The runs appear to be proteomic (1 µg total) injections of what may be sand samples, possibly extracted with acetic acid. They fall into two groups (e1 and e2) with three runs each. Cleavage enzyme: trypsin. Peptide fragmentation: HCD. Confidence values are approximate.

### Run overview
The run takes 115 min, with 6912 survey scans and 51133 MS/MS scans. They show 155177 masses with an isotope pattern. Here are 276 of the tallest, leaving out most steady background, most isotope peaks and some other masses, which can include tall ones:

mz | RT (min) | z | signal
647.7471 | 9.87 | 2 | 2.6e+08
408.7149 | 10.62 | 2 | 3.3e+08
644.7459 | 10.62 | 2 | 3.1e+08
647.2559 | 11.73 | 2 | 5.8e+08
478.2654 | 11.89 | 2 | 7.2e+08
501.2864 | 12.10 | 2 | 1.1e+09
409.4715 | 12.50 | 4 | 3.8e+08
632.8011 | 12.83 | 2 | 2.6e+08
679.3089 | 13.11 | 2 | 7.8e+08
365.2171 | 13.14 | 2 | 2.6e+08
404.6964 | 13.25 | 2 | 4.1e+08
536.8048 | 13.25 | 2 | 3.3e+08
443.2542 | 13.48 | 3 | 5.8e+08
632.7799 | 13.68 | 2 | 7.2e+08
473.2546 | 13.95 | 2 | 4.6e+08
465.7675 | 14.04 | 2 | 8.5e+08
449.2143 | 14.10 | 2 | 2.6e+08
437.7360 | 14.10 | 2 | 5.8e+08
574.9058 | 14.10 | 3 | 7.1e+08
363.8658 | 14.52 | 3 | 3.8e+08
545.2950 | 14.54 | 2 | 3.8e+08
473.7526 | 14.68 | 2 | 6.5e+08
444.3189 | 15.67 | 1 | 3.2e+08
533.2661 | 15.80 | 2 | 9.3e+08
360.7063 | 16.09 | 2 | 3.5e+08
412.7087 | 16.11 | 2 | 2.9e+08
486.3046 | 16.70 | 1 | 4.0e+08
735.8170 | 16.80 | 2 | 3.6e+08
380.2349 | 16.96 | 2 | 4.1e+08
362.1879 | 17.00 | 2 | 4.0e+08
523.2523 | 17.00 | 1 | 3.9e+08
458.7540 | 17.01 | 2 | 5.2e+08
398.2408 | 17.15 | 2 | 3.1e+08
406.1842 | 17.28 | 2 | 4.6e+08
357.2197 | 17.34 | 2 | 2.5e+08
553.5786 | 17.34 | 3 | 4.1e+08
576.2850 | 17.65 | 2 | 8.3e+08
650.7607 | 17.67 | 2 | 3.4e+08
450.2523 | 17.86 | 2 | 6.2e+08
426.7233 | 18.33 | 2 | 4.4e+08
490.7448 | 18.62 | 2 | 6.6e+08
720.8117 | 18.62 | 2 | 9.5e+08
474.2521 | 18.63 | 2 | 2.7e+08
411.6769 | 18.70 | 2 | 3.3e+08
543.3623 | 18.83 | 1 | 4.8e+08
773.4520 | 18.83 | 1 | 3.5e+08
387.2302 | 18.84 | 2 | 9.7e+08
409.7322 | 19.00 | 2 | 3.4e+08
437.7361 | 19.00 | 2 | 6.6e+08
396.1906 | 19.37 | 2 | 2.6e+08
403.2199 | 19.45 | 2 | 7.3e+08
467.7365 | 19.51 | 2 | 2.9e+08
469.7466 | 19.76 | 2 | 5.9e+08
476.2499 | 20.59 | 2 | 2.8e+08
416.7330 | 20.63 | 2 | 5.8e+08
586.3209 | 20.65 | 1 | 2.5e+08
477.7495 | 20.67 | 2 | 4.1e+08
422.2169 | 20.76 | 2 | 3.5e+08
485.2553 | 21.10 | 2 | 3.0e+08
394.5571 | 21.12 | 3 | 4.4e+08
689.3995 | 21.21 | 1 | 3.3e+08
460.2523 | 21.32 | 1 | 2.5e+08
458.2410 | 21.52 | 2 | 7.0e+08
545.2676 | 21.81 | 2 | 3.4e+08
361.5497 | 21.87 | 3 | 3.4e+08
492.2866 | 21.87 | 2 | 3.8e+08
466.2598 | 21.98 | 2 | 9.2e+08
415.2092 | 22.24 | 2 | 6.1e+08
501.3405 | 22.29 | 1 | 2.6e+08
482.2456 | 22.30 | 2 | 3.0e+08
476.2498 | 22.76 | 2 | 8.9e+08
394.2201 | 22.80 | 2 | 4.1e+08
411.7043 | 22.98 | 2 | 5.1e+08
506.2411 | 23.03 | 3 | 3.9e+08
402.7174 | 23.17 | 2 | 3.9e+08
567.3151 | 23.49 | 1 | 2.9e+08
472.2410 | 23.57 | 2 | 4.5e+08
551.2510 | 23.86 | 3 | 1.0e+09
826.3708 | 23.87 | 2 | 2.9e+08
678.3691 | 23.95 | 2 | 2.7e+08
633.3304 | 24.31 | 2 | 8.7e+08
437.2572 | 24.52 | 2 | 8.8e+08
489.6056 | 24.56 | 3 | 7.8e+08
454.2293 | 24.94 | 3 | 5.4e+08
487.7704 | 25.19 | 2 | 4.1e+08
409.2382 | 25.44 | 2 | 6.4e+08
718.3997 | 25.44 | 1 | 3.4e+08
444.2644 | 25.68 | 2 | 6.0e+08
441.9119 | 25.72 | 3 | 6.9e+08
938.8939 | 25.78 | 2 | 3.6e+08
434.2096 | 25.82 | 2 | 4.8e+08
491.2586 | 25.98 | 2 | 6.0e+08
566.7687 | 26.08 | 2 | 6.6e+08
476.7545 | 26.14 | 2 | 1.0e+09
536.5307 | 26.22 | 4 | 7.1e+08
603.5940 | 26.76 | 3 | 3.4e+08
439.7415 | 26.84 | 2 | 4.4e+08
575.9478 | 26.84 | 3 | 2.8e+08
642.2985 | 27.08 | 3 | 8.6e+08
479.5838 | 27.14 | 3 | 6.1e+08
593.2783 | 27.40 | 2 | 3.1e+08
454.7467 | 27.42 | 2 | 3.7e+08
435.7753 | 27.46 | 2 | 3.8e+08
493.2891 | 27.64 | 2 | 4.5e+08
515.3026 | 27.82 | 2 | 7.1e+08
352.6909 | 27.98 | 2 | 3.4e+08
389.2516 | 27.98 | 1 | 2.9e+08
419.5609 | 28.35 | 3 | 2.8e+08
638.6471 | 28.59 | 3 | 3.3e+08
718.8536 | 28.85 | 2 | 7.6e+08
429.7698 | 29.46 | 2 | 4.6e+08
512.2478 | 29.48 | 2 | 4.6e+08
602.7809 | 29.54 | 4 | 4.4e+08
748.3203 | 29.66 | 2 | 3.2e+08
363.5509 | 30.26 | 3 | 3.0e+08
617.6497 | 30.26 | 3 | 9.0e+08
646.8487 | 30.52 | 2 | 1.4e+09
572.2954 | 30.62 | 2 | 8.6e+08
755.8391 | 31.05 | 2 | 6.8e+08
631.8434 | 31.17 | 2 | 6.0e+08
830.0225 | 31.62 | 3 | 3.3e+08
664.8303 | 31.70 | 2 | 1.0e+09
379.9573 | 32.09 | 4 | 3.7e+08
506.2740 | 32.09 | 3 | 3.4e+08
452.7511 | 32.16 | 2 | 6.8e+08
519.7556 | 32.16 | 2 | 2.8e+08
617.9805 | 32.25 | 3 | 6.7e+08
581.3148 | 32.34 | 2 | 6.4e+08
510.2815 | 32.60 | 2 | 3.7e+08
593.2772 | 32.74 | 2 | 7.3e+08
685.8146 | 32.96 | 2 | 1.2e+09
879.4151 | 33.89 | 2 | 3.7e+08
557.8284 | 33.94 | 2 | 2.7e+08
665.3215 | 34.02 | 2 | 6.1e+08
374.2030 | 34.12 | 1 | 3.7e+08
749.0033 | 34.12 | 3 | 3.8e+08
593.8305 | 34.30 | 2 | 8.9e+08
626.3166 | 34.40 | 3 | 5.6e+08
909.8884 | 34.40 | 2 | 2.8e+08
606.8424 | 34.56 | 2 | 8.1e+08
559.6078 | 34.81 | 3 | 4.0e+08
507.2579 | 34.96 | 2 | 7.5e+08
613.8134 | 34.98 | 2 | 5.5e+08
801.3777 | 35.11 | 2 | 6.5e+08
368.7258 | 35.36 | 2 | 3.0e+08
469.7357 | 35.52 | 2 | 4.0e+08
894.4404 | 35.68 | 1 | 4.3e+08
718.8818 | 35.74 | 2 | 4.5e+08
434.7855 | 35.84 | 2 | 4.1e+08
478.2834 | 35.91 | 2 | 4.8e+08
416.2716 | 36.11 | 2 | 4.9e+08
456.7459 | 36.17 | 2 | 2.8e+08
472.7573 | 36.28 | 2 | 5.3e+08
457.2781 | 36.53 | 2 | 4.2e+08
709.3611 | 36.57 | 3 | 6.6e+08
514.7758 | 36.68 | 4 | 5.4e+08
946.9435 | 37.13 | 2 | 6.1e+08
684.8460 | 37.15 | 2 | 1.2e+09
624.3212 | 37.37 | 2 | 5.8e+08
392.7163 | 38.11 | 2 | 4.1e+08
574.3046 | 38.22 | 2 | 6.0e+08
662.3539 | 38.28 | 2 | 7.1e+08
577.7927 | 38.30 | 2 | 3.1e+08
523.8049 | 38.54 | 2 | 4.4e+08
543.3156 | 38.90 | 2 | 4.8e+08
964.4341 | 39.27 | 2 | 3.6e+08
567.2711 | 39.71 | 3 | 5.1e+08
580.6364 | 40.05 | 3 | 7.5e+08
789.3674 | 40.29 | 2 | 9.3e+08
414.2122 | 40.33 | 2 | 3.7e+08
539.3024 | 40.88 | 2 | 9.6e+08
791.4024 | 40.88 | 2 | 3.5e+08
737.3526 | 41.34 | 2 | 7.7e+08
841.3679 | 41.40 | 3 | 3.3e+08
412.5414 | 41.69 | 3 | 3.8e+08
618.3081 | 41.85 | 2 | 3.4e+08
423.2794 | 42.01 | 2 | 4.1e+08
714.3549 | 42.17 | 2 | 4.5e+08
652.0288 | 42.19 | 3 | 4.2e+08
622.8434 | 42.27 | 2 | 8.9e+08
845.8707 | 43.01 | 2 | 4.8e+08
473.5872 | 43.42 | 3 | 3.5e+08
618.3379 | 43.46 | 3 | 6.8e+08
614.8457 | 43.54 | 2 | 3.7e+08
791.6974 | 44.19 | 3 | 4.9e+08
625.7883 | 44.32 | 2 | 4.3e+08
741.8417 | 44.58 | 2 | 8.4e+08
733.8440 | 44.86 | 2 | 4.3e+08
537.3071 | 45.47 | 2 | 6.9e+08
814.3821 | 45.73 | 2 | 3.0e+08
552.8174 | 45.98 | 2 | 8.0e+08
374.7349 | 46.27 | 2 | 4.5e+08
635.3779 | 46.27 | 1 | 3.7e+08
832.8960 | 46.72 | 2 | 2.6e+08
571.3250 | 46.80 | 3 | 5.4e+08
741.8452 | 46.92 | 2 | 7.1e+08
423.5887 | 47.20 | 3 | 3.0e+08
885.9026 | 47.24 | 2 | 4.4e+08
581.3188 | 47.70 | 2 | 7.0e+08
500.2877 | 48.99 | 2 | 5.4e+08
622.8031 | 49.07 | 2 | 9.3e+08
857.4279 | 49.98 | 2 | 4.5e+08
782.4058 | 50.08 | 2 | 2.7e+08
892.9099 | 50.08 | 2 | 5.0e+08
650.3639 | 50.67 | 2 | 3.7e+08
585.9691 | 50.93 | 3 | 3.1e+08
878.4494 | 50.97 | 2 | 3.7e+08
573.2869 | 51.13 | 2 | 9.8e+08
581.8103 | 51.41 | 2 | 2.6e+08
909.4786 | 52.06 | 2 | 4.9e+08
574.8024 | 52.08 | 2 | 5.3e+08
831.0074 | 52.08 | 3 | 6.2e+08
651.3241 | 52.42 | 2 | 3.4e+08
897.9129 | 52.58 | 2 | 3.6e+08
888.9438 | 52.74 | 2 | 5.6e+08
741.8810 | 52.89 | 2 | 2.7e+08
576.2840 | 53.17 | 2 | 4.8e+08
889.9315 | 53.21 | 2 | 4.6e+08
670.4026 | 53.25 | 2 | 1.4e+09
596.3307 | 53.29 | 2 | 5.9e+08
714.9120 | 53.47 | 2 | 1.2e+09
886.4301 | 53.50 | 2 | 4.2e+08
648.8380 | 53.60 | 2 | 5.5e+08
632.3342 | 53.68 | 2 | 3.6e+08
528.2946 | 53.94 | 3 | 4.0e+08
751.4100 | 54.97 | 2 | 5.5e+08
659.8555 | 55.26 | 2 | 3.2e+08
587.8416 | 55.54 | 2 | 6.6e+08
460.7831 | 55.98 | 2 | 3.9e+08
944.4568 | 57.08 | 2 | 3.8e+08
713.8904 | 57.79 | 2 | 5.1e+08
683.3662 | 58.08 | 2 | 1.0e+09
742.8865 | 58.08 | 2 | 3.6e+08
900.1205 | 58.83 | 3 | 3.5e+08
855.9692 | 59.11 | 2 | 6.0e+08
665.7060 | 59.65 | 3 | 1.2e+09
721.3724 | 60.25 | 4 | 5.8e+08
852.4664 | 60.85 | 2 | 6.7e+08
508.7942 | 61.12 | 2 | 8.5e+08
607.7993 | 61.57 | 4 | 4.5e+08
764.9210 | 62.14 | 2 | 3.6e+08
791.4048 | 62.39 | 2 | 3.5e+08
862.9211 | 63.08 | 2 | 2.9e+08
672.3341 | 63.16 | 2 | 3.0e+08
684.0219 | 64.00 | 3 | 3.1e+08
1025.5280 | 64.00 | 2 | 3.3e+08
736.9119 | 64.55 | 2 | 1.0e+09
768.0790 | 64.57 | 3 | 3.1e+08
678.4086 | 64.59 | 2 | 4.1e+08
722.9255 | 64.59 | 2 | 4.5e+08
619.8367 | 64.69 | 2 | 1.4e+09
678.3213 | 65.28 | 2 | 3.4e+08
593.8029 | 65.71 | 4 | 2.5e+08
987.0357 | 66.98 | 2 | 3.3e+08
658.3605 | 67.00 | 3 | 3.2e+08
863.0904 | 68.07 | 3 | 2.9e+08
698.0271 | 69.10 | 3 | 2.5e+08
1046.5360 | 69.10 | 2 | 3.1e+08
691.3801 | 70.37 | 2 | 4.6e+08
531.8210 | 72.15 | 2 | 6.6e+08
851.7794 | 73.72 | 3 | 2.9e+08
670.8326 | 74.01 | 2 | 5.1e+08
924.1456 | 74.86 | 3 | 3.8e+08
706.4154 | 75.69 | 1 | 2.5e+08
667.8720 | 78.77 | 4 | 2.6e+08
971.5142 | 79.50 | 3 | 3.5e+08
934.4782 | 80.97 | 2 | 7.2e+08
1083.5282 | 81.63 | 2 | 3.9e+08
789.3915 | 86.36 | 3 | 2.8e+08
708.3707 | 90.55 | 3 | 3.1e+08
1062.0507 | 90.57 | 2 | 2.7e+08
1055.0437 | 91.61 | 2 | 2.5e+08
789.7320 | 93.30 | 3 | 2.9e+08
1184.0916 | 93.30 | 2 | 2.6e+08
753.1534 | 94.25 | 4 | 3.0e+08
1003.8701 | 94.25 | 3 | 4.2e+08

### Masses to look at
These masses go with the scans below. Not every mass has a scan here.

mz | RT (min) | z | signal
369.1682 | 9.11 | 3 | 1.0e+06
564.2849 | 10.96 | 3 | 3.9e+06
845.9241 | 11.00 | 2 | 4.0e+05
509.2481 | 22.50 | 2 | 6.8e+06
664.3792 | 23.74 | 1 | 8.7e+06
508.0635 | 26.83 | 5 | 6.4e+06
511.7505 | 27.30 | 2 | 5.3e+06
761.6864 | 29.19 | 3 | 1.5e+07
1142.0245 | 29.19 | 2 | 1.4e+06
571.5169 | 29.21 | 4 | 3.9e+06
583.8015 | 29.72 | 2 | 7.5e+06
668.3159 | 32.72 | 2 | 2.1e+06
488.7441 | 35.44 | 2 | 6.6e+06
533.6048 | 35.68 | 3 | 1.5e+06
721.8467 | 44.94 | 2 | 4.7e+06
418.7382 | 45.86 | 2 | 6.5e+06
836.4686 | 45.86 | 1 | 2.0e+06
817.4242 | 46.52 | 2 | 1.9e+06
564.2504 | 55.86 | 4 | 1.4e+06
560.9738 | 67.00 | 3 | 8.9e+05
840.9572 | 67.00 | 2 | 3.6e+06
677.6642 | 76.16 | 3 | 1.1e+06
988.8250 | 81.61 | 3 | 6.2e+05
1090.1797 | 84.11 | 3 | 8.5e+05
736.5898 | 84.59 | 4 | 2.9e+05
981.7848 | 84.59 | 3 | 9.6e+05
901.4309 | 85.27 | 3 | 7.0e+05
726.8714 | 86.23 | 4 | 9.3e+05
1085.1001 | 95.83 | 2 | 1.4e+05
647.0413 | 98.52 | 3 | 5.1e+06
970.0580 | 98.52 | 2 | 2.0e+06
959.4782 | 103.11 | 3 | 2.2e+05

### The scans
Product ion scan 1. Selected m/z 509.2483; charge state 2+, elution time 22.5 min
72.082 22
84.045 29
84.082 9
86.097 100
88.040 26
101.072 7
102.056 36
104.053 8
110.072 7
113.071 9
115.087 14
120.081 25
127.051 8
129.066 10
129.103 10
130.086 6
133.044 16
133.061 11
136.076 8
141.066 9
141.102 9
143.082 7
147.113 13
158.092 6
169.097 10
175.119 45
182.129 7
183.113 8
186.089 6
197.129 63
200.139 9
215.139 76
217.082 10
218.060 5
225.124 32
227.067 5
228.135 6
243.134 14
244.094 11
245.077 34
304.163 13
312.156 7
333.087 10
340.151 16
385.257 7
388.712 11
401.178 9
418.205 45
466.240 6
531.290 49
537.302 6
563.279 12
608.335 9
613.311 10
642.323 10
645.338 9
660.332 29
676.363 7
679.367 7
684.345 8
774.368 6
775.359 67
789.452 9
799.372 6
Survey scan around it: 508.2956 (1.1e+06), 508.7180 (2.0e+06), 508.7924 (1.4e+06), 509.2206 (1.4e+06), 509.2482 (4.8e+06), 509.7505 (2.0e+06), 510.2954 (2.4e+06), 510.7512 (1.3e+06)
Fragment matches:
y1: 175.119
y2: 304.163
y3: 418.205
y4: 531.290
y5: 660.332
y6: 775.359
b2: 243.134
y1-17: 158.092
y3-17: 401.178
y5-18: 642.323
b2-18: 225.124
b3-18: 340.151
a1: 102.056
a2: 215.139
internal LN-28: 200.139
internal DE-28: 217.082
internal DE-18: 227.067
internal LN: 228.135
internal NE: 244.094
internal DE: 245.077
imm. E-18: 84.045
imm. L/I: 86.097
imm. D: 88.040
Peptide matches: {"ELDELNER": "99%"}
Looks chimeric with: C[Carbamidomethyl]GDAFQYR (2+), giving b2 218.060, b3 333.087, y3 466.240, y4 613.311, y5 684.345, y6 799.372

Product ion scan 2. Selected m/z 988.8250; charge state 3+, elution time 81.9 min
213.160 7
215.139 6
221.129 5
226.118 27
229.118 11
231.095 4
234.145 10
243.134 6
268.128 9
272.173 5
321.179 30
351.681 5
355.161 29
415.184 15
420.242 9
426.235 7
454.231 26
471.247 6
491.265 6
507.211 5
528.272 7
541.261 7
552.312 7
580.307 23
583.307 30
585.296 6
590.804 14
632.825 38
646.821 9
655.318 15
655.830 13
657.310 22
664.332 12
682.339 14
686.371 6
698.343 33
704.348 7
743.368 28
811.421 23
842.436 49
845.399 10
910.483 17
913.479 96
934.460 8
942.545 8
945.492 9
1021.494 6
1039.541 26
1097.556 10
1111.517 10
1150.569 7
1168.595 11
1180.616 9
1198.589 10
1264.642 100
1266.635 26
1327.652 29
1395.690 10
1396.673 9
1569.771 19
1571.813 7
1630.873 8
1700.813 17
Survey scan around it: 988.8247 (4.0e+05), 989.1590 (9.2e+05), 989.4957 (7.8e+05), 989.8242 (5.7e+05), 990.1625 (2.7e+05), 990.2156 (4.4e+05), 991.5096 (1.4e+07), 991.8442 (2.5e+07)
Fragment matches:
y2: 234.145
y3: 321.179
y4: 420.242
y5: 583.307
y6: 698.343
y7: 811.421
y8: 910.483
y9: 1039.541
y11: 1264.642
y11^2: 632.825
y12: 1395.690
y16^2: 934.460
b2: 229.118
b5: 580.307
b6: 743.368
b7: 842.436
b8: 913.479
b10: 1097.556
b11: 1198.589
b12: 1327.652
b12^2: 664.332
b14: 1569.771
b15: 1700.813
y10-17: 1150.569
b11-18: 1180.616
b11-18^2: 590.804
b12-18^2: 655.318
a5: 552.312
internal VL: 213.160
internal IT: 215.139
internal PQ: 226.118
internal TE: 231.095
internal EL: 243.134
internal PQE: 355.161
internal PSTE: 415.184
internal PQEV: 454.231
internal PSTELE: 657.310
internal PQEVLD: 682.339
Peptide matches: {"DITLHYVAPSTELEMPQEVLDYVSSK": "99%"}

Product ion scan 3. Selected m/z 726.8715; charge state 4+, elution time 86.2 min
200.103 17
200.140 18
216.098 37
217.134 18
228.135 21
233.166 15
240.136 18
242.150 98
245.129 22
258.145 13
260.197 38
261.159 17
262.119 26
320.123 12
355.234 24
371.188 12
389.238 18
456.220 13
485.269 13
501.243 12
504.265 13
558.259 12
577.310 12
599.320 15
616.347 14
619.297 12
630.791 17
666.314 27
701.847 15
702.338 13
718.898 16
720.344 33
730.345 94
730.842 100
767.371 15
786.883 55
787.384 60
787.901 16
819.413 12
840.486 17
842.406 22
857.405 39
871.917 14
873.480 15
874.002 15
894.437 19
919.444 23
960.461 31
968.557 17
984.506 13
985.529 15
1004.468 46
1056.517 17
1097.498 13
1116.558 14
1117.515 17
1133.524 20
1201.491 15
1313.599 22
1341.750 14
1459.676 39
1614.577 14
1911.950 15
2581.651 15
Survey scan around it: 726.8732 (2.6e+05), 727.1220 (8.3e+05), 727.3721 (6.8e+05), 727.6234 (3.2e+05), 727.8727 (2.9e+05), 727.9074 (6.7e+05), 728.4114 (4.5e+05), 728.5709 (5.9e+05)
Fragment matches:
y2: 260.197
y3: 389.238
y4: 504.265
y5: 619.297
y6: 720.344
y7: 857.405
y8: 1004.468
y10^2: 630.791
y11^2: 666.314
y12^2: 701.847
y13: 1459.676
y13^2: 730.345
y14^2: 786.883
y16^2: 894.437
b3: 242.150
b4: 355.234
b6: 616.347
b9: 873.480
y6-18: 702.338
y9-17^2: 558.259
y11-18: 1313.599
y15-17^2: 842.406
b6-17: 599.320
b10-18: 968.557
internal AQ: 200.103
internal NI-28: 200.140
internal SQ: 216.098
internal NI: 228.135
internal LF-28: 233.166
internal IGS-18: 240.136
internal IGS: 258.145
internal LF: 261.159
internal FN: 262.119
y13^2 M+1: 730.842
y14^2 M+1: 787.384
Peptide matches: {"AAVLFNIGSLMSQIGAAQQFHTDDEIK": "99%"}

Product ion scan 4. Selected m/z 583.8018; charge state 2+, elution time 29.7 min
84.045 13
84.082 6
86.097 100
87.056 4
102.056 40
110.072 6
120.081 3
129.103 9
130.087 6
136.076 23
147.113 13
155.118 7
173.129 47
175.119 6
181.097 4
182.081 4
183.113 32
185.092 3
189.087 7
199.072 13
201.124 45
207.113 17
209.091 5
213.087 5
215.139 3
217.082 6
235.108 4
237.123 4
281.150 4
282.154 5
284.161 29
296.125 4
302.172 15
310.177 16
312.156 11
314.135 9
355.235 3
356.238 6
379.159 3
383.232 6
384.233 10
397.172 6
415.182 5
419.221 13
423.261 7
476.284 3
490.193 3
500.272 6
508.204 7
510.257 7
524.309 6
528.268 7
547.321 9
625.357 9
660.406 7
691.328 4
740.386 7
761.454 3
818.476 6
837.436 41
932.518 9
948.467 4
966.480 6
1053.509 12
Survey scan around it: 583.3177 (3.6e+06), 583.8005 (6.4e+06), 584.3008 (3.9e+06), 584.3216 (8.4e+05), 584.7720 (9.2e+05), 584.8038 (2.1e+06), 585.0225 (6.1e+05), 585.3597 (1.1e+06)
Fragment matches:
y1: 147.113
y2: 310.177
y3: 423.261
y4: 524.309
y5: 625.357
y6: 740.386
y7: 837.436
y7^2: 419.221
y8: 966.480
y9: 1053.509
b2: 201.124
y1-18: 129.103
y1-17: 130.087
y8-18: 948.467
b2-18: 183.113
b3-18: 312.156
a2: 173.129
a3: 302.172
internal PD-28: 185.092
internal SE-28: 189.087
internal SE-18: 199.072
internal PD: 213.087
internal TL: 215.139
internal SE: 217.082
internal SEP-18: 296.125
internal SEP: 314.135
internal PDTT: 415.182
internal PDTTL: 528.268
internal PDTTLY: 691.328
imm. E-18: 84.045
imm. K-17: 84.082
imm. L/I: 86.097
imm. E: 102.056
imm. Y: 136.076
Peptide matches: {"LSEPDTTLYK": "99%"}

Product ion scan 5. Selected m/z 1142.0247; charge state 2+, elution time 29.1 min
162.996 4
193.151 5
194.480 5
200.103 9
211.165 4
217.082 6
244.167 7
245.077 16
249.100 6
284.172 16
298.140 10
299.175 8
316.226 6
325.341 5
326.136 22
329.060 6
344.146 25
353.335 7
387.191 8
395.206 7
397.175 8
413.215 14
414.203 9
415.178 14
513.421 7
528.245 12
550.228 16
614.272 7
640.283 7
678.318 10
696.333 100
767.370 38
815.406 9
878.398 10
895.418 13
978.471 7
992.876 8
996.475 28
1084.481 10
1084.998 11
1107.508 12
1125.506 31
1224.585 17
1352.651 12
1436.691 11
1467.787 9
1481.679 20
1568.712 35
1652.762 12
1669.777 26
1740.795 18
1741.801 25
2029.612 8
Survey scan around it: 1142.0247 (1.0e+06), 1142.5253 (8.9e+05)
Fragment matches:
y2: 284.172
y3: 413.215
y4: 528.245
y6: 696.333
y7: 767.370
y8: 895.418
y9: 996.475
y10: 1125.506
y11: 1224.585
y12: 1352.651
y13: 1481.679
y14: 1568.712
y15: 1669.777
y16: 1740.795
b2: 245.077
b3: 344.146
b4: 415.178
b6: 614.272
y3-18: 395.206
y6-18: 678.318
y8-17: 878.398
y9-18: 978.471
y10-18: 1107.508
y15-17: 1652.762
b3-18: 326.136
b4-18: 397.175
a2: 217.082
internal AQ: 200.103
internal PADEH: 550.228
y16 M+1: 1741.801
Peptide matches: {"EDVAQATSEQVETQAPADEHK": "99%"}

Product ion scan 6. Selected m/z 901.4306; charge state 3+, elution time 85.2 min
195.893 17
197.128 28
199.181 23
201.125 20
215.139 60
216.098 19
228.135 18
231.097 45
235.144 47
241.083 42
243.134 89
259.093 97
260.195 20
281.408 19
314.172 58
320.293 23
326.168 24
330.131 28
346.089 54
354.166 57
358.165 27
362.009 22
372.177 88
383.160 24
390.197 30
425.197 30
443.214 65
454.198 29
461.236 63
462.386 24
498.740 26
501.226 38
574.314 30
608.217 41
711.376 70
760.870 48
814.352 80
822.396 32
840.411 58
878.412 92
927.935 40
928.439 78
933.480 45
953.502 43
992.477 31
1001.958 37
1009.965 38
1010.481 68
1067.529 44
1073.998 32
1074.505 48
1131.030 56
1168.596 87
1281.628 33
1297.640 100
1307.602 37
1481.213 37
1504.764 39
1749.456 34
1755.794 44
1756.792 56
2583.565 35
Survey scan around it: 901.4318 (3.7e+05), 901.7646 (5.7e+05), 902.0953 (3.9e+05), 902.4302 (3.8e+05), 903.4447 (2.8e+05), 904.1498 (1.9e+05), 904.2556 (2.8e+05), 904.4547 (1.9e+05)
Fragment matches:
y3: 390.197
y4: 461.236
y5: 574.314
y6: 711.376
y7: 840.411
y8: 953.502
y9: 1067.529
y10: 1168.596
y11: 1297.640
y15: 1755.794
y15^2: 878.412
y16^2: 927.935
y18^2: 1073.998
b3: 314.172
b4: 443.214
y7-18: 822.396
y22-17^2: 1307.602
b4-18: 425.197
internal VDD: 330.131
internal DDD: 346.089
internal LEE-18: 354.166
internal LEE: 372.177
y16^2 M+1: 928.439
y18^2 M+1: 1074.505
y15 M+1: 1756.792
Peptide matches: {"ALEELEYVDDDIETNLEHLANEK": "99%"}

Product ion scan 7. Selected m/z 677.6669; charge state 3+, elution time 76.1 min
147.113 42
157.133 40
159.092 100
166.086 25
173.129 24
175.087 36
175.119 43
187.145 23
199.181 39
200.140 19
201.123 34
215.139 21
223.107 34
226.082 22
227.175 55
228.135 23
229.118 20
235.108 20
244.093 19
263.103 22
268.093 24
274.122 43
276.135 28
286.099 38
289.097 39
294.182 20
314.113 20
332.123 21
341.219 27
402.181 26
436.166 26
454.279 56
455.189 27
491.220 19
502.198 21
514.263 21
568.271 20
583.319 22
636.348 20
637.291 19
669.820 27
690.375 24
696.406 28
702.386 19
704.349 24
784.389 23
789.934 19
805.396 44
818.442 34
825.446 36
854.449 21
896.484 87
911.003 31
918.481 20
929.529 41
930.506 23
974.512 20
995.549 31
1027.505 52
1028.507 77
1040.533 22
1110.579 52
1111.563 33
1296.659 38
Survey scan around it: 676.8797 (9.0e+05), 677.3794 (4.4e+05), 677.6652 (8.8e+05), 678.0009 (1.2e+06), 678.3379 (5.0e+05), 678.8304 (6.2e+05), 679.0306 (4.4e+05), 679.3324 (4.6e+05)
Fragment matches:
y1: 147.113
y4: 454.279
y5: 583.319
y6: 696.406
y7: 825.446
y8: 896.484
y9: 995.549
y10: 1110.579
y11: 1296.659
b2: 274.122
b3: 402.181
internal C[Carbamidomethyl]QF: 436.166
imm. W: 159.092
Peptide matches: {"LC[Carbamidomethyl]QFWWDVAELEHGIK": "99%"}

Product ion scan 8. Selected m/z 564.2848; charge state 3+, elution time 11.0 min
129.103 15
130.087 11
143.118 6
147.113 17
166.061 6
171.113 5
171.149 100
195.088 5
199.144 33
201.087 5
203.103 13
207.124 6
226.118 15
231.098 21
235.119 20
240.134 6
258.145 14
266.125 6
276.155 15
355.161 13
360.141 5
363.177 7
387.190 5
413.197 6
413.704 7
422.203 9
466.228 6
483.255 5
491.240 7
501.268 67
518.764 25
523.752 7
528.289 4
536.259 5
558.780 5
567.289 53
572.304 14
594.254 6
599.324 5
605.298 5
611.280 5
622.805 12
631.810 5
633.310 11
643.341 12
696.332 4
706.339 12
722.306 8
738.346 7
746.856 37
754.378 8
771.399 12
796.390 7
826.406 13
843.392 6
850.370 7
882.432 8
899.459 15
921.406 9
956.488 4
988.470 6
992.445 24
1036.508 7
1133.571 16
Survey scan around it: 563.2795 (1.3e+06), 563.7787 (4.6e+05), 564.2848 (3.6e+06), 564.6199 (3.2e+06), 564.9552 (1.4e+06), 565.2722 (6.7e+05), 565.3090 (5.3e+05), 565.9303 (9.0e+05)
Fragment matches:
y1: 147.113
y2: 276.155
y4: 501.268
y5: 572.304
y6: 643.341
y7: 771.399
y8: 899.459
y9^2: 518.764
y10: 1133.571
y10^2: 567.289
y11^2: 631.810
y12^2: 696.332
y13^2: 746.856
y14^2: 796.390
b2: 199.144
y1-18: 129.103
y1-17: 130.087
y2-18: 258.145
y3-17: 387.190
y4-18: 483.255
y7-17: 754.378
y8-17: 882.432
y10-17^2: 558.780
y11-18^2: 622.805
y13-17^2: 738.346
a2: 171.149
internal TE-28: 203.103
internal PH-28: 207.124
internal PQ: 226.118
internal TE: 231.098
internal PH: 235.119
internal AAP: 240.134
internal HQ: 266.125
internal PQE: 355.161
internal TEE: 360.141
internal PHQ: 363.177
internal PHQQ: 491.240
internal PHQQAA: 633.310
Peptide matches: {"VVTEEPHQQAAPQEK": "99%"}

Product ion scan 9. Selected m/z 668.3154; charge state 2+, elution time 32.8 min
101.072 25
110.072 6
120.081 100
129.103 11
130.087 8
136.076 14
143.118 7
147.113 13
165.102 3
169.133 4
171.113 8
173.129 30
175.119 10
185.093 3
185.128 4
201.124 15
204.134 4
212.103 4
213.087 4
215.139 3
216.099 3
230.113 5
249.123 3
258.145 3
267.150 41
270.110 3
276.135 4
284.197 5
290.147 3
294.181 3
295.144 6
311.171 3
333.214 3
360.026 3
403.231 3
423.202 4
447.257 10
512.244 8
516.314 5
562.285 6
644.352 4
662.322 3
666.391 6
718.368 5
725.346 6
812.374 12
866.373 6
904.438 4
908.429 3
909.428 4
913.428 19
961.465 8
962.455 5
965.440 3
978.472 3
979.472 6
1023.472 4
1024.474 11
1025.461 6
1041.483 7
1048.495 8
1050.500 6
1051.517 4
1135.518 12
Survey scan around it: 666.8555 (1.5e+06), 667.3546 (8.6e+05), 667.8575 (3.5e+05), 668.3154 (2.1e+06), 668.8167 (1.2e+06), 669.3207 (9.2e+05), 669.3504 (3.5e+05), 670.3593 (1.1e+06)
Fragment matches:
y1: 147.113
y3: 333.214
y4: 447.257
y5: 562.285
y6: 725.346
y7: 812.374
y8: 913.428
y9: 1041.483
b2: 295.144
b3: 423.202
y1-18: 129.103
y1-17: 130.087
y9-18: 1023.472
y9-18^2: 512.244
a2: 267.150
internal QT-18: 212.103
internal QT: 230.113
internal FQ: 276.135
imm. Q: 101.072
imm. F: 120.081
imm. Y: 136.076
Peptide matches: {"FFQTSYDNSVK": "99%"}

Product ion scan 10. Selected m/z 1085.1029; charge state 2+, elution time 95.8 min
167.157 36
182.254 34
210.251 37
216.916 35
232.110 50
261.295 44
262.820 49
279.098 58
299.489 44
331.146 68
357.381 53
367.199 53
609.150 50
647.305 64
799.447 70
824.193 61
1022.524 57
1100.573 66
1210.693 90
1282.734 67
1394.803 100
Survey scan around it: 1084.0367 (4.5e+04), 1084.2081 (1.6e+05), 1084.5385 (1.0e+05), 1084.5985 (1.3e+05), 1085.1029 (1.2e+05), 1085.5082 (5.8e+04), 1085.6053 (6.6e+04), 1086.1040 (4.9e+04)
Fragment matches:
y3: 367.199
y7: 799.447
y12: 1210.693
y14: 1394.803
b3: 331.146
a2: 232.110
Peptide matches: {"C[Carbamidomethyl]VATTAAVLAGGALIGYLVGYK at M+1": "60%"}

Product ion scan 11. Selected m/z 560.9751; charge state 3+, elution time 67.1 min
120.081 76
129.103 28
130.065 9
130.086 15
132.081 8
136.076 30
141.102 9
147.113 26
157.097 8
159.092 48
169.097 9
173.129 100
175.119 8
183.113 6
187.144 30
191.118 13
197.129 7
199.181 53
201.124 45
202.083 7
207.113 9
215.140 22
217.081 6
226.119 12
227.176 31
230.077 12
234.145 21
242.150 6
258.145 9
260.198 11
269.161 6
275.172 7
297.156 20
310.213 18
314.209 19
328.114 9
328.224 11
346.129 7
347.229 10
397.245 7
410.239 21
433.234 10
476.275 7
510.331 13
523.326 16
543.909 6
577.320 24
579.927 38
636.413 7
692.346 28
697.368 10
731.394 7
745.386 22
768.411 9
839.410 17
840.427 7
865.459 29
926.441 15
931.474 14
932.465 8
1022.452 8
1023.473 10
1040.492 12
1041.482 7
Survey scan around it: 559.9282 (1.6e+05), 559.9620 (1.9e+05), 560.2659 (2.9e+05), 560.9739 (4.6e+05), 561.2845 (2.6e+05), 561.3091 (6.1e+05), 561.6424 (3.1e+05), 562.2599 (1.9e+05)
Fragment matches:
y1: 147.113
y2: 234.145
y3: 347.229
y4: 476.275
y5: 577.320
y6: 692.346
y7: 839.410
y8: 926.441
y9: 1040.492
b2: 201.124
b3: 314.209
y1-18: 129.103
y1-17: 130.086
y9-17: 1023.473
b2-18: 183.113
b5-18: 510.331
a2: 173.129
internal IIT-18: 310.213
internal IIT: 328.224
imm. F: 120.081
Peptide matches: {"SIIITINSFDTELSK": "99%"}

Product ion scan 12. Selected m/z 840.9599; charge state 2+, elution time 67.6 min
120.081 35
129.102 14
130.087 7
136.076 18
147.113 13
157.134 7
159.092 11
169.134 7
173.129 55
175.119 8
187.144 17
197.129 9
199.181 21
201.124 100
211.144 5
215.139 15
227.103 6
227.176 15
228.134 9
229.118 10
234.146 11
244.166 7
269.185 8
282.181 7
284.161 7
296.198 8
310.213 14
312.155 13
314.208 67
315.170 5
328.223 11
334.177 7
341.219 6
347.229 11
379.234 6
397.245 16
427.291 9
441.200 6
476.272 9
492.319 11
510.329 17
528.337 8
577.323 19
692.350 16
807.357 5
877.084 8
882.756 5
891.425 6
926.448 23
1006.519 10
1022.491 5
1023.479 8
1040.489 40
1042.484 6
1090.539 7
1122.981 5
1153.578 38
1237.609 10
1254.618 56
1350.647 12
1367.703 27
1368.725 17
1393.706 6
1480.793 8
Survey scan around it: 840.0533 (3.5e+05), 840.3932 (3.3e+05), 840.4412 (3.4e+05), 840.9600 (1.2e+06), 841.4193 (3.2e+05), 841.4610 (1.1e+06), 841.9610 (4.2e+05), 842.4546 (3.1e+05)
The same neutral mass as scan 11, at another charge and at about the same time. Shared peaks include that scan's y1, y2, y3, y4, y5, y6, y8 and y9.
Fragment matches:
y1: 147.113
y2: 234.146
y3: 347.229
y4: 476.272
y5: 577.323
y6: 692.350
y8: 926.448
y9: 1040.489
y10: 1153.578
y11: 1254.618
y12: 1367.703
y13: 1480.793
b2: 201.124
b3: 314.208
b4: 427.291
b5: 528.337
y1-18: 129.102
y1-17: 130.087
y9-18: 1022.491
y11-17: 1237.609
b3-18: 296.198
b5-18: 510.329
a2: 173.129
internal IT-28: 187.144
internal IT-18: 197.129
internal II-28: 199.181
internal IT: 215.139
internal II: 227.176
internal IN: 228.134
internal IIT-18: 310.213
internal IIT: 328.223
imm. F: 120.081
Peptide matches: {"SIIITINSFDTELSK": "99%"}

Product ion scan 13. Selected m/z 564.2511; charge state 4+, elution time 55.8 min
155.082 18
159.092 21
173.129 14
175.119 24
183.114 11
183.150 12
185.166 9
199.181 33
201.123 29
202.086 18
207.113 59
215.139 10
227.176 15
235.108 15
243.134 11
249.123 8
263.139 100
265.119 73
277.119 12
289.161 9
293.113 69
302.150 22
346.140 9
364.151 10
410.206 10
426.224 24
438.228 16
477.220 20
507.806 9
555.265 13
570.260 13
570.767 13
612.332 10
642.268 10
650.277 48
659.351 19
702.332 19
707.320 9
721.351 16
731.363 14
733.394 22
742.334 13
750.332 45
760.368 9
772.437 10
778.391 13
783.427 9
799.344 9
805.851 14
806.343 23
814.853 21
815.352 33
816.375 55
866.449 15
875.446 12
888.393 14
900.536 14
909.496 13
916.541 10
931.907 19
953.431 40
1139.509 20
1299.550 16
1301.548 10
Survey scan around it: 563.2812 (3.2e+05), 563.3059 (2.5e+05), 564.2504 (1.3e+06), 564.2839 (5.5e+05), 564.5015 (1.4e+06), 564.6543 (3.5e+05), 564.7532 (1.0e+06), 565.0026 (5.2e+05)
Fragment matches:
y1: 175.119
y2: 289.161
y3: 426.224
y4: 555.265
y5: 702.332
y6: 816.375
y7: 953.431
y7^2: 477.220
y8: 1139.509
y8^2: 570.260
y9: 1299.550
y9^2: 650.277
y11^2: 750.332
y12^2: 814.853
y13^2: 888.393
y14^2: 931.907
b2: 293.113
b10: 1301.548
y6-17: 799.344
y12-18^2: 805.851
y12-17^2: 806.343
a2: 265.119
internal SL-28: 173.129
internal SL-18: 183.114
internal SL: 201.123
internal SF-28: 207.113
internal SF: 235.108
internal FE-28: 249.123
internal FE: 277.119
internal SFE-18: 346.140
internal SFE: 364.151
imm. W: 159.092
y8^2 M+1: 570.767
y12^2 M+1: 815.352
Peptide matches: {"YEVSFESLC[Carbamidomethyl]WHNFEHNR": "99%"}

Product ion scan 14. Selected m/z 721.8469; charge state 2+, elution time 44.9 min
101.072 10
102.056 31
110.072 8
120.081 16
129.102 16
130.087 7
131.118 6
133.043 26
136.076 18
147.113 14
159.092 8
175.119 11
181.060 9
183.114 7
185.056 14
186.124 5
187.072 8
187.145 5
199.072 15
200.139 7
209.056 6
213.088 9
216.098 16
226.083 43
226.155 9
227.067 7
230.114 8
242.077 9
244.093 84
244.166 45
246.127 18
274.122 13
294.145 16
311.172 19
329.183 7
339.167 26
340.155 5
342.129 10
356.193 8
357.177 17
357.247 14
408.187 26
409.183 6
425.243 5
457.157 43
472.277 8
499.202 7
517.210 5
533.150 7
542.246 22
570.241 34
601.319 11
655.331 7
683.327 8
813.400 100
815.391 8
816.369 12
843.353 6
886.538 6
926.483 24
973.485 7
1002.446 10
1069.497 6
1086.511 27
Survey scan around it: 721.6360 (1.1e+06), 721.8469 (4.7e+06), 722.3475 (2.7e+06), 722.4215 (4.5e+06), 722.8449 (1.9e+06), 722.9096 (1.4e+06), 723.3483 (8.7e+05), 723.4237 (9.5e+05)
Fragment matches:
y1: 147.113
y2: 244.166
y3: 357.247
y4: 472.277
y5: 601.319
y7: 813.400
y8: 926.483
y9: 1086.511
b2: 244.093
b3: 357.177
b4: 517.210
y1-18: 129.102
y1-17: 130.087
y2-18: 226.155
y9-17: 1069.497
b2-18: 226.083
b2-17: 227.067
b3-18: 339.167
b3-17: 340.155
b4-18: 499.202
a1: 102.056
a2: 216.098
a3: 329.183
internal PD: 213.088
internal IC[Carbamidomethyl]-28: 246.127
internal IC[Carbamidomethyl]: 274.122
internal PDE: 342.129
internal PDED: 457.157
internal PDEDL: 570.241
imm. C(cam): 133.043
Peptide matches: {"ENIC[Carbamidomethyl]LPDEDLPK": "99%"}

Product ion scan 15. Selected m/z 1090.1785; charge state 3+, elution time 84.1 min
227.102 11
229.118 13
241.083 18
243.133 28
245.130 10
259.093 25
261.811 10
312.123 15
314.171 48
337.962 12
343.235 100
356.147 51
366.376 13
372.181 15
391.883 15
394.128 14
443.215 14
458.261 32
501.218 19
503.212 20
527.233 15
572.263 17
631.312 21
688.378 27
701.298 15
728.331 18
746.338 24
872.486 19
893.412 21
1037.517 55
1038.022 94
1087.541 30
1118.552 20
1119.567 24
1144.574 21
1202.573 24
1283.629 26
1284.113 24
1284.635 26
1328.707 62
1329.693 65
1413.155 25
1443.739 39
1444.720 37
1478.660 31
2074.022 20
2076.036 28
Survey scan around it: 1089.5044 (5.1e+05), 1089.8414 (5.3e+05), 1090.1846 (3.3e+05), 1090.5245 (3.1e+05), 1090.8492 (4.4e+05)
Fragment matches:
y3: 343.235
y4: 458.261
y6: 688.378
y8: 872.486
y10: 1118.552
y12: 1328.707
y13: 1443.739
y18: 2074.022
y18^2: 1037.517
y20^2: 1144.574
y22^2: 1283.629
b3: 314.171
b4: 443.215
b5: 572.263
b6: 701.298
internal PEE: 356.147
internal ELE: 372.181
internal YDD: 394.128
internal ELEE: 501.218
internal PEEF: 503.212
internal PEEFK: 631.312
internal PEEFKD: 746.338
y18^2 M+1: 1038.022
Peptide matches: {"AELEEEYDDVPEEFKDPIMDAIMVDPVK at M+2": "90%"}

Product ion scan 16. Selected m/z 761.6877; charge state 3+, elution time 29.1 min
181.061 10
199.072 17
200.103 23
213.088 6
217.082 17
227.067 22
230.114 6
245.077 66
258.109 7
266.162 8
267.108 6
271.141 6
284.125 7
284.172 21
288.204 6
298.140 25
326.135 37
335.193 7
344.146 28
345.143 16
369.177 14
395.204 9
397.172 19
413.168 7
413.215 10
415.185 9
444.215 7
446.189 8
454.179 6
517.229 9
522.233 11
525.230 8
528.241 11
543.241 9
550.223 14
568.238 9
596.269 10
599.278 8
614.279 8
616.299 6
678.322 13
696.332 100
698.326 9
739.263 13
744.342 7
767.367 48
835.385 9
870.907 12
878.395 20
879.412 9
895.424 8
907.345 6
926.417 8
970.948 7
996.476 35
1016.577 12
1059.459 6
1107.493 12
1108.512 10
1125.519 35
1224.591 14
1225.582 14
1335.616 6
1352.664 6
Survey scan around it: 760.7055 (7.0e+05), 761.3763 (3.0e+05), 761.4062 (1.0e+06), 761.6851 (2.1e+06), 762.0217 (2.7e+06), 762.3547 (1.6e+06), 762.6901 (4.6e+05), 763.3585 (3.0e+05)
The same neutral mass as scan 5, in a different charge state and at about the same time. Shared peaks include that scan's y3, y4, y6, y7, y8, y9, y10 and y11.
Fragment matches:
y2: 284.172
y3: 413.215
y4: 528.241
y5: 599.278
y6: 696.332
y7: 767.367
y8: 895.424
y9: 996.476
y10: 1125.519
y11: 1224.591
y15^2: 835.385
y16^2: 870.907
b2: 245.077
b3: 344.146
b4: 415.185
b5: 543.241
b6: 614.279
b10: 1059.459
y2-18: 266.162
y3-18: 395.204
y6-18: 678.322
y8-17: 878.395
y12-17: 1335.616
y17-17^2: 926.417
b2-18: 227.067
b3-18: 326.135
b4-18: 397.172
b5-18: 525.230
b6-18: 596.269
a2: 217.082
internal AQ: 200.103
internal TQ: 230.114
internal EQ: 258.109
internal EH: 267.108
internal AQA: 271.141
internal PAD: 284.125
internal SEQ: 345.143
internal PADE: 413.168
internal TSEQ: 446.189
internal PADEH: 550.223
Peptide matches: {"EDVAQATSEQVETQAPADEHK": "99%"}

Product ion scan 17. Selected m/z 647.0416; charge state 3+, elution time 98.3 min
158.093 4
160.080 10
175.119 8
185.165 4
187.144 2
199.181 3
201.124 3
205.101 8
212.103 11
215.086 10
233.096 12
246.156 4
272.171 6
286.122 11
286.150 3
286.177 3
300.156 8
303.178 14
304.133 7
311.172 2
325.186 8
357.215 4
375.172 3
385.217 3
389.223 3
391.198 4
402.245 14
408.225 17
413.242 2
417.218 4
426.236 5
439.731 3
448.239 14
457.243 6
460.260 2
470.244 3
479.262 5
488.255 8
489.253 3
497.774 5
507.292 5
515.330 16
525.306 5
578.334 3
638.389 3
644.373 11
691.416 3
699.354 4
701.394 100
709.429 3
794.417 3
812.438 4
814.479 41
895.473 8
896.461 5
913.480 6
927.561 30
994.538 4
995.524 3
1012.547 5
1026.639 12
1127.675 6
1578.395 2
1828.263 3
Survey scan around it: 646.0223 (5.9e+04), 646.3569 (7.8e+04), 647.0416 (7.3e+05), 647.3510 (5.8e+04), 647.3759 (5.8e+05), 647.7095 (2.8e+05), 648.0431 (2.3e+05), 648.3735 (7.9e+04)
Fragment matches:
y1: 175.119
y2: 246.156
y3: 303.178
y4: 402.245
y5: 515.330
y6: 644.373
y7: 701.394
y8: 814.479
y9: 927.561
y10: 1026.639
y11: 1127.675
b2: 233.096
b3: 304.133
b4: 417.218
b5: 488.255
b7: 699.354
b8: 812.438
b9: 913.480
b10: 1012.547
y1-17: 158.093
y3-17: 286.150
y4-17: 385.217
b2-18: 215.086
b3-18: 286.122
b5-18: 470.244
b8-18: 794.417
b9-18: 895.473
b9-17: 896.461
b10-18: 994.538
b10-17: 995.524
a2: 205.101
a4: 389.223
a5: 460.260
internal TV: 201.124
internal PN: 212.103
internal TAL: 286.177
internal LGE: 300.156
internal PNL: 325.186
internal TALA: 357.215
internal LLGE: 413.242
internal PNLT: 426.236
internal PNLTV: 525.306
internal PNLTVL: 638.389
Peptide matches: {"MTALAPNLTVLLGELVGAR": "99%"}

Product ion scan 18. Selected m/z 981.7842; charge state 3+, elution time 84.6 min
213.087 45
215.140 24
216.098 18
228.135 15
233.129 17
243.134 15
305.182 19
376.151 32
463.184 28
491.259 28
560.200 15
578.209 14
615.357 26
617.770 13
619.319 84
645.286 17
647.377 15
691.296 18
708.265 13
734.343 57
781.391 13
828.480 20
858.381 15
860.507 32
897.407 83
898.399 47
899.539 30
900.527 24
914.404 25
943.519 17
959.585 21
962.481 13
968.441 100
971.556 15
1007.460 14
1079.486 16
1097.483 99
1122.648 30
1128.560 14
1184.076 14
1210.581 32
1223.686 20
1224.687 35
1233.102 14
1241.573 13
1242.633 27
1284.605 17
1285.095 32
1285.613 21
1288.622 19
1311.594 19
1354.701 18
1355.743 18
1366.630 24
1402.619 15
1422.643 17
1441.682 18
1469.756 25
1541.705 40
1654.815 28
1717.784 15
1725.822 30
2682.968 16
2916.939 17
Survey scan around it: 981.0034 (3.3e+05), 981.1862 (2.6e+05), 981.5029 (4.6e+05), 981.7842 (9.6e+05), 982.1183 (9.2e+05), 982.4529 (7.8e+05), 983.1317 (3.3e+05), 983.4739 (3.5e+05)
Fragment matches:
y5: 491.259
y6: 619.319
y7: 734.343
y8: 897.407
y9: 968.441
y10: 1097.483
y11: 1210.581
y12: 1311.594
y14: 1541.705
y15: 1654.815
y16: 1725.822
y23^2: 1284.605
b2: 213.087
b3: 376.151
b4: 463.184
b5: 578.209
b6: 691.296
b11^2: 645.286
b12: 1402.619
y10-18: 1079.486
y13-18: 1422.643
b5-18: 560.200
b15-18^2: 858.381
internal LT: 215.140
internal LE: 243.134
Peptide matches: {"DPYSDLENFHALTETLEAYDQGTSAR": "99%"}
Looks chimeric with: IGGTYDMTYVTLDILSAK (2+), giving b3 228.135, y3 305.182, y8 860.507, y9 959.585, y10 1122.648, y11 1223.686, y13 1469.756

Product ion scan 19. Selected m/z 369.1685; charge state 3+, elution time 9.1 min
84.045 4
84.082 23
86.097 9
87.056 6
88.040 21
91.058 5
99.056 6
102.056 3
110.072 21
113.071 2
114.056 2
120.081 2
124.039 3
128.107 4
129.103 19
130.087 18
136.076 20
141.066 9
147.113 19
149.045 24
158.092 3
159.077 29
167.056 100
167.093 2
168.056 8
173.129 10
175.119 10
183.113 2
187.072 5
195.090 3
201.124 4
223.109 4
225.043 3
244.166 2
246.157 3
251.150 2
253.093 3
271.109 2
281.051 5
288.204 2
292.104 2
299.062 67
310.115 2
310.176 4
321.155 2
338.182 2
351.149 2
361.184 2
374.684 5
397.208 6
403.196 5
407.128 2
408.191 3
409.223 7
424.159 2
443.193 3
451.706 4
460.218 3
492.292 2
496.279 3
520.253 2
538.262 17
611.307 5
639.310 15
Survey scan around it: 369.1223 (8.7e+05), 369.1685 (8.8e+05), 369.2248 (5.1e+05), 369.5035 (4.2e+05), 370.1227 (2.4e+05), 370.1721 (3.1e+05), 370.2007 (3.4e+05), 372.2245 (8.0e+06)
Fragment matches:
y1: 147.113
y2: 310.176
y3: 397.208
y4: 496.279
y5: 611.307
y6^2: 374.684
y7^2: 403.196
y8^2: 460.218
b2: 187.072
y1-18: 129.103
y1-17: 130.087
y8-17^2: 451.706
a1: 88.040
a2: 159.077
internal GHD: 310.115
internal NGHD: 424.159
imm. K-17: 84.082
imm. N: 87.056
imm. H: 110.072
imm. Y: 136.076
Peptide matches: {"DANGHDVSYK": "99%"}

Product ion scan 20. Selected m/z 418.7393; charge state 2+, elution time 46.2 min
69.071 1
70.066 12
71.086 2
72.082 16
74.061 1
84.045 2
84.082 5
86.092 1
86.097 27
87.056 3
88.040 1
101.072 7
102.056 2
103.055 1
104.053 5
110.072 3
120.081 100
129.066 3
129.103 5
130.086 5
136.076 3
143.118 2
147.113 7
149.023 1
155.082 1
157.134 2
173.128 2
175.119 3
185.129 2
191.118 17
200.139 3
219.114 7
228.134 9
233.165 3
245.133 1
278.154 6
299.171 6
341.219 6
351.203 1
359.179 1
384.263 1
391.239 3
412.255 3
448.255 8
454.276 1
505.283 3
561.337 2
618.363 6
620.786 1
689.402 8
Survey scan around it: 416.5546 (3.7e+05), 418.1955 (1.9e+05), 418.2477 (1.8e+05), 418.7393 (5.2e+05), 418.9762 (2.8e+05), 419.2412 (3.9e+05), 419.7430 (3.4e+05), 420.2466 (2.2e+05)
Fragment matches:
y1: 147.113
y2: 278.154
y3: 391.239
y4: 505.283
y5: 618.363
y6: 689.402
b2: 219.114
y1-18: 129.103
y1-17: 130.086
a2: 191.118
internal AL-28: 157.134
internal AL: 185.129
internal LN-28: 200.139
internal LN: 228.134
internal LM: 245.133
internal ALN: 299.171
internal LNL: 341.219
internal NLM: 359.179
internal ALNL: 412.255
imm. K-17: 84.082
imm. L/I: 86.097
imm. N: 87.056
imm. M: 104.053
imm. F: 120.081
Peptide matches: {"FALNLMK": "99%"}

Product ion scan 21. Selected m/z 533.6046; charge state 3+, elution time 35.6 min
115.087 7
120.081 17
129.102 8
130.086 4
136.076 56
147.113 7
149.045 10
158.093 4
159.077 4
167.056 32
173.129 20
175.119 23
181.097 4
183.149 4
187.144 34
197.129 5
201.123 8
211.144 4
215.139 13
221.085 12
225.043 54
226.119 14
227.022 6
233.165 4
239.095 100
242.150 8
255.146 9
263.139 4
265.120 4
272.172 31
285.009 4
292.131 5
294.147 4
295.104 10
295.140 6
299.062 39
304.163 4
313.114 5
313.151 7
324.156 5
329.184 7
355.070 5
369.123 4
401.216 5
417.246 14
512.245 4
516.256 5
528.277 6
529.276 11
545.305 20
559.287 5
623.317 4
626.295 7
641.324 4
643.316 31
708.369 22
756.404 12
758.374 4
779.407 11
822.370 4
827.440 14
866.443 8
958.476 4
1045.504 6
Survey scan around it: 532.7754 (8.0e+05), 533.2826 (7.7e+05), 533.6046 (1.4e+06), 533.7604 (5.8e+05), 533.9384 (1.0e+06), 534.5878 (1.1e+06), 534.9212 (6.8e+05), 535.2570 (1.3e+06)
Fragment matches:
y1: 175.119
y2: 272.172
y3: 401.216
y4: 529.276
y5: 643.316
y6: 756.404
y7: 827.440
y8: 958.476
y9: 1045.504
b2: 215.139
b3: 329.184
b6: 641.324
y1-17: 158.093
y2-17: 255.146
y4-17: 512.245
y5-17: 626.295
y5-18^2: 313.151
b2-18: 197.129
b6-18: 623.317
a2: 187.144
Peptide matches: {"TINPQSMALNQEPR": "99%"}
Looks chimeric with: IQSEDYSAYQIER (3+), giving b2 242.150, y2 304.163, y3 417.246, y4 545.305, y5 708.369, y6 779.407, y7 866.443

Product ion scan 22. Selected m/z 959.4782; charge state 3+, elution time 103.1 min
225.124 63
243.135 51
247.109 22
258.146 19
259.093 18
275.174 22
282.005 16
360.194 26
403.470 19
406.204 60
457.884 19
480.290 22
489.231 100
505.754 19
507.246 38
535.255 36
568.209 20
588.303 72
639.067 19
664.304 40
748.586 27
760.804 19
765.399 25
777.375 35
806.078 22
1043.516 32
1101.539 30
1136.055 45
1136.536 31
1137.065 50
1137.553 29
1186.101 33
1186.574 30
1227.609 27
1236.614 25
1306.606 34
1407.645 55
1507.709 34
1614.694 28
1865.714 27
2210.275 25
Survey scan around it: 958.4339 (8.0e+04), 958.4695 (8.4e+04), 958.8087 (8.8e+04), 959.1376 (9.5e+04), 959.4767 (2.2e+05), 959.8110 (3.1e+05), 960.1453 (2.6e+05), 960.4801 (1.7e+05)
Fragment matches:
y2: 275.174
y4: 535.255
y5: 664.304
y6: 777.375
y10: 1306.606
y11: 1407.645
y20^2: 1136.055
b2: 243.135
b3: 406.204
b4: 507.246
y2-17: 258.146
y22-17^2: 1227.609
b2-18: 225.124
b4-18: 489.231
b5-18: 588.303
internal EE: 259.093
Peptide matches: {"[Acetyl]-SLYTVADGLLGTHVTWEDVLEEMQK": "90%"}

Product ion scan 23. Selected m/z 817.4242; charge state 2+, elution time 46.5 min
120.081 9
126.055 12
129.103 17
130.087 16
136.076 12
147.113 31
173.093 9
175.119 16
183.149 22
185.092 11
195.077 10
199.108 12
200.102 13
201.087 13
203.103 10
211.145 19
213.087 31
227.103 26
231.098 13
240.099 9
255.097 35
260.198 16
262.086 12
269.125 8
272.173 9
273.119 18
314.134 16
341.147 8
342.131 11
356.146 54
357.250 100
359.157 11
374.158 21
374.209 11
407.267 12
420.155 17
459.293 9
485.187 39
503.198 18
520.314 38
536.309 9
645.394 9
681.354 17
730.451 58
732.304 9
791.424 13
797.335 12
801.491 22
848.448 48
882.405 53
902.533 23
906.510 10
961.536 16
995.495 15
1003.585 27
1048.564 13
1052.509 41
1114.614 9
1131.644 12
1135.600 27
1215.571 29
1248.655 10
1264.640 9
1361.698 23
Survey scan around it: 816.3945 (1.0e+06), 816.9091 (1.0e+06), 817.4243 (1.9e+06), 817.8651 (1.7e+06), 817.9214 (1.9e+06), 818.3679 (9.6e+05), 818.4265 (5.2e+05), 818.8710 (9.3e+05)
Fragment matches:
y1: 147.113
y2: 260.198
y3: 357.250
y4: 520.314
y6: 730.451
y7: 801.491
y8: 902.533
y9: 1003.585
y10: 1131.644
b3: 374.158
b4: 503.198
b6: 732.304
y1-18: 129.103
y1-17: 130.087
y10-17: 1114.614
b2-18: 255.097
b3-18: 356.146
b4-18: 485.187
internal TA: 173.093
internal PI-28: 183.149
internal TT-18: 185.092
internal TT: 203.103
internal PI: 211.145
internal ET-18: 213.087
internal ET: 231.098
internal TEQ-18: 341.147
internal TEQ: 359.157
internal PIY: 374.209
imm. Y: 136.076
Peptide matches: {"[Acetyl]-TETEQTTAPIYPLK": "99%"}

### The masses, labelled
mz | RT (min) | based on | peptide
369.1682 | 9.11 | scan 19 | DANGHDVSYK
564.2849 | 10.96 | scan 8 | VVTEEPHQQAAPQEK
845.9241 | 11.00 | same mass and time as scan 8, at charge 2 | VVTEEPHQQAAPQEK
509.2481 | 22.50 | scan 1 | ELDELNER
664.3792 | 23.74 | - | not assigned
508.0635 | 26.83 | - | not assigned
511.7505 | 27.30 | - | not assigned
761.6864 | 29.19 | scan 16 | EDVAQATSEQVETQAPADEHK
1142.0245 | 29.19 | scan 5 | EDVAQATSEQVETQAPADEHK
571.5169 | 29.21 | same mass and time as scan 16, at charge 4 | EDVAQATSEQVETQAPADEHK
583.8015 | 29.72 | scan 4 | LSEPDTTLYK
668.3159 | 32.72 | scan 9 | FFQTSYDNSVK
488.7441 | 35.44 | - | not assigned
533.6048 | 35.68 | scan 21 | TINPQSMALNQEPR
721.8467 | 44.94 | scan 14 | ENIC[Carbamidomethyl]LPDEDLPK
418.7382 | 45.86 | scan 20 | FALNLMK
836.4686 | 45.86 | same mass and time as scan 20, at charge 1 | FALNLMK
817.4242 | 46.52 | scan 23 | [Acetyl]-TETEQTTAPIYPLK
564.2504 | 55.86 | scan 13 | YEVSFESLC[Carbamidomethyl]WHNFEHNR
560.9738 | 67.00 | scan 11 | SIIITINSFDTELSK
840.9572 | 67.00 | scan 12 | SIIITINSFDTELSK
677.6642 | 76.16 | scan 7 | LC[Carbamidomethyl]QFWWDVAELEHGIK
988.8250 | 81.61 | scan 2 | DITLHYVAPSTELEMPQEVLDYVSSK
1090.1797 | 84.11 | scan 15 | AELEEEYDDVPEEFKDPIMDAIMVDPVK at M+2
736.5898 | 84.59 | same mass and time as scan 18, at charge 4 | DPYSDLENFHALTETLEAYDQGTSAR
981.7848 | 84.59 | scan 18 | DPYSDLENFHALTETLEAYDQGTSAR
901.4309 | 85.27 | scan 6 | ALEELEYVDDDIETNLEHLANEK
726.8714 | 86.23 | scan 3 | AAVLFNIGSLMSQIGAAQQFHTDDEIK
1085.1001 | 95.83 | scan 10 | C[Carbamidomethyl]VATTAAVLAGGALIGYLVGYK at M+1 (uncertain)
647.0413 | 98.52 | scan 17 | MTALAPNLTVLLGELVGAR
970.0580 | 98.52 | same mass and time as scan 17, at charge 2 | MTALAPNLTVLLGELVGAR
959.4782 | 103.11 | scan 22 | [Acetyl]-SLYTVADGLLGTHVTWEDVLEEMQK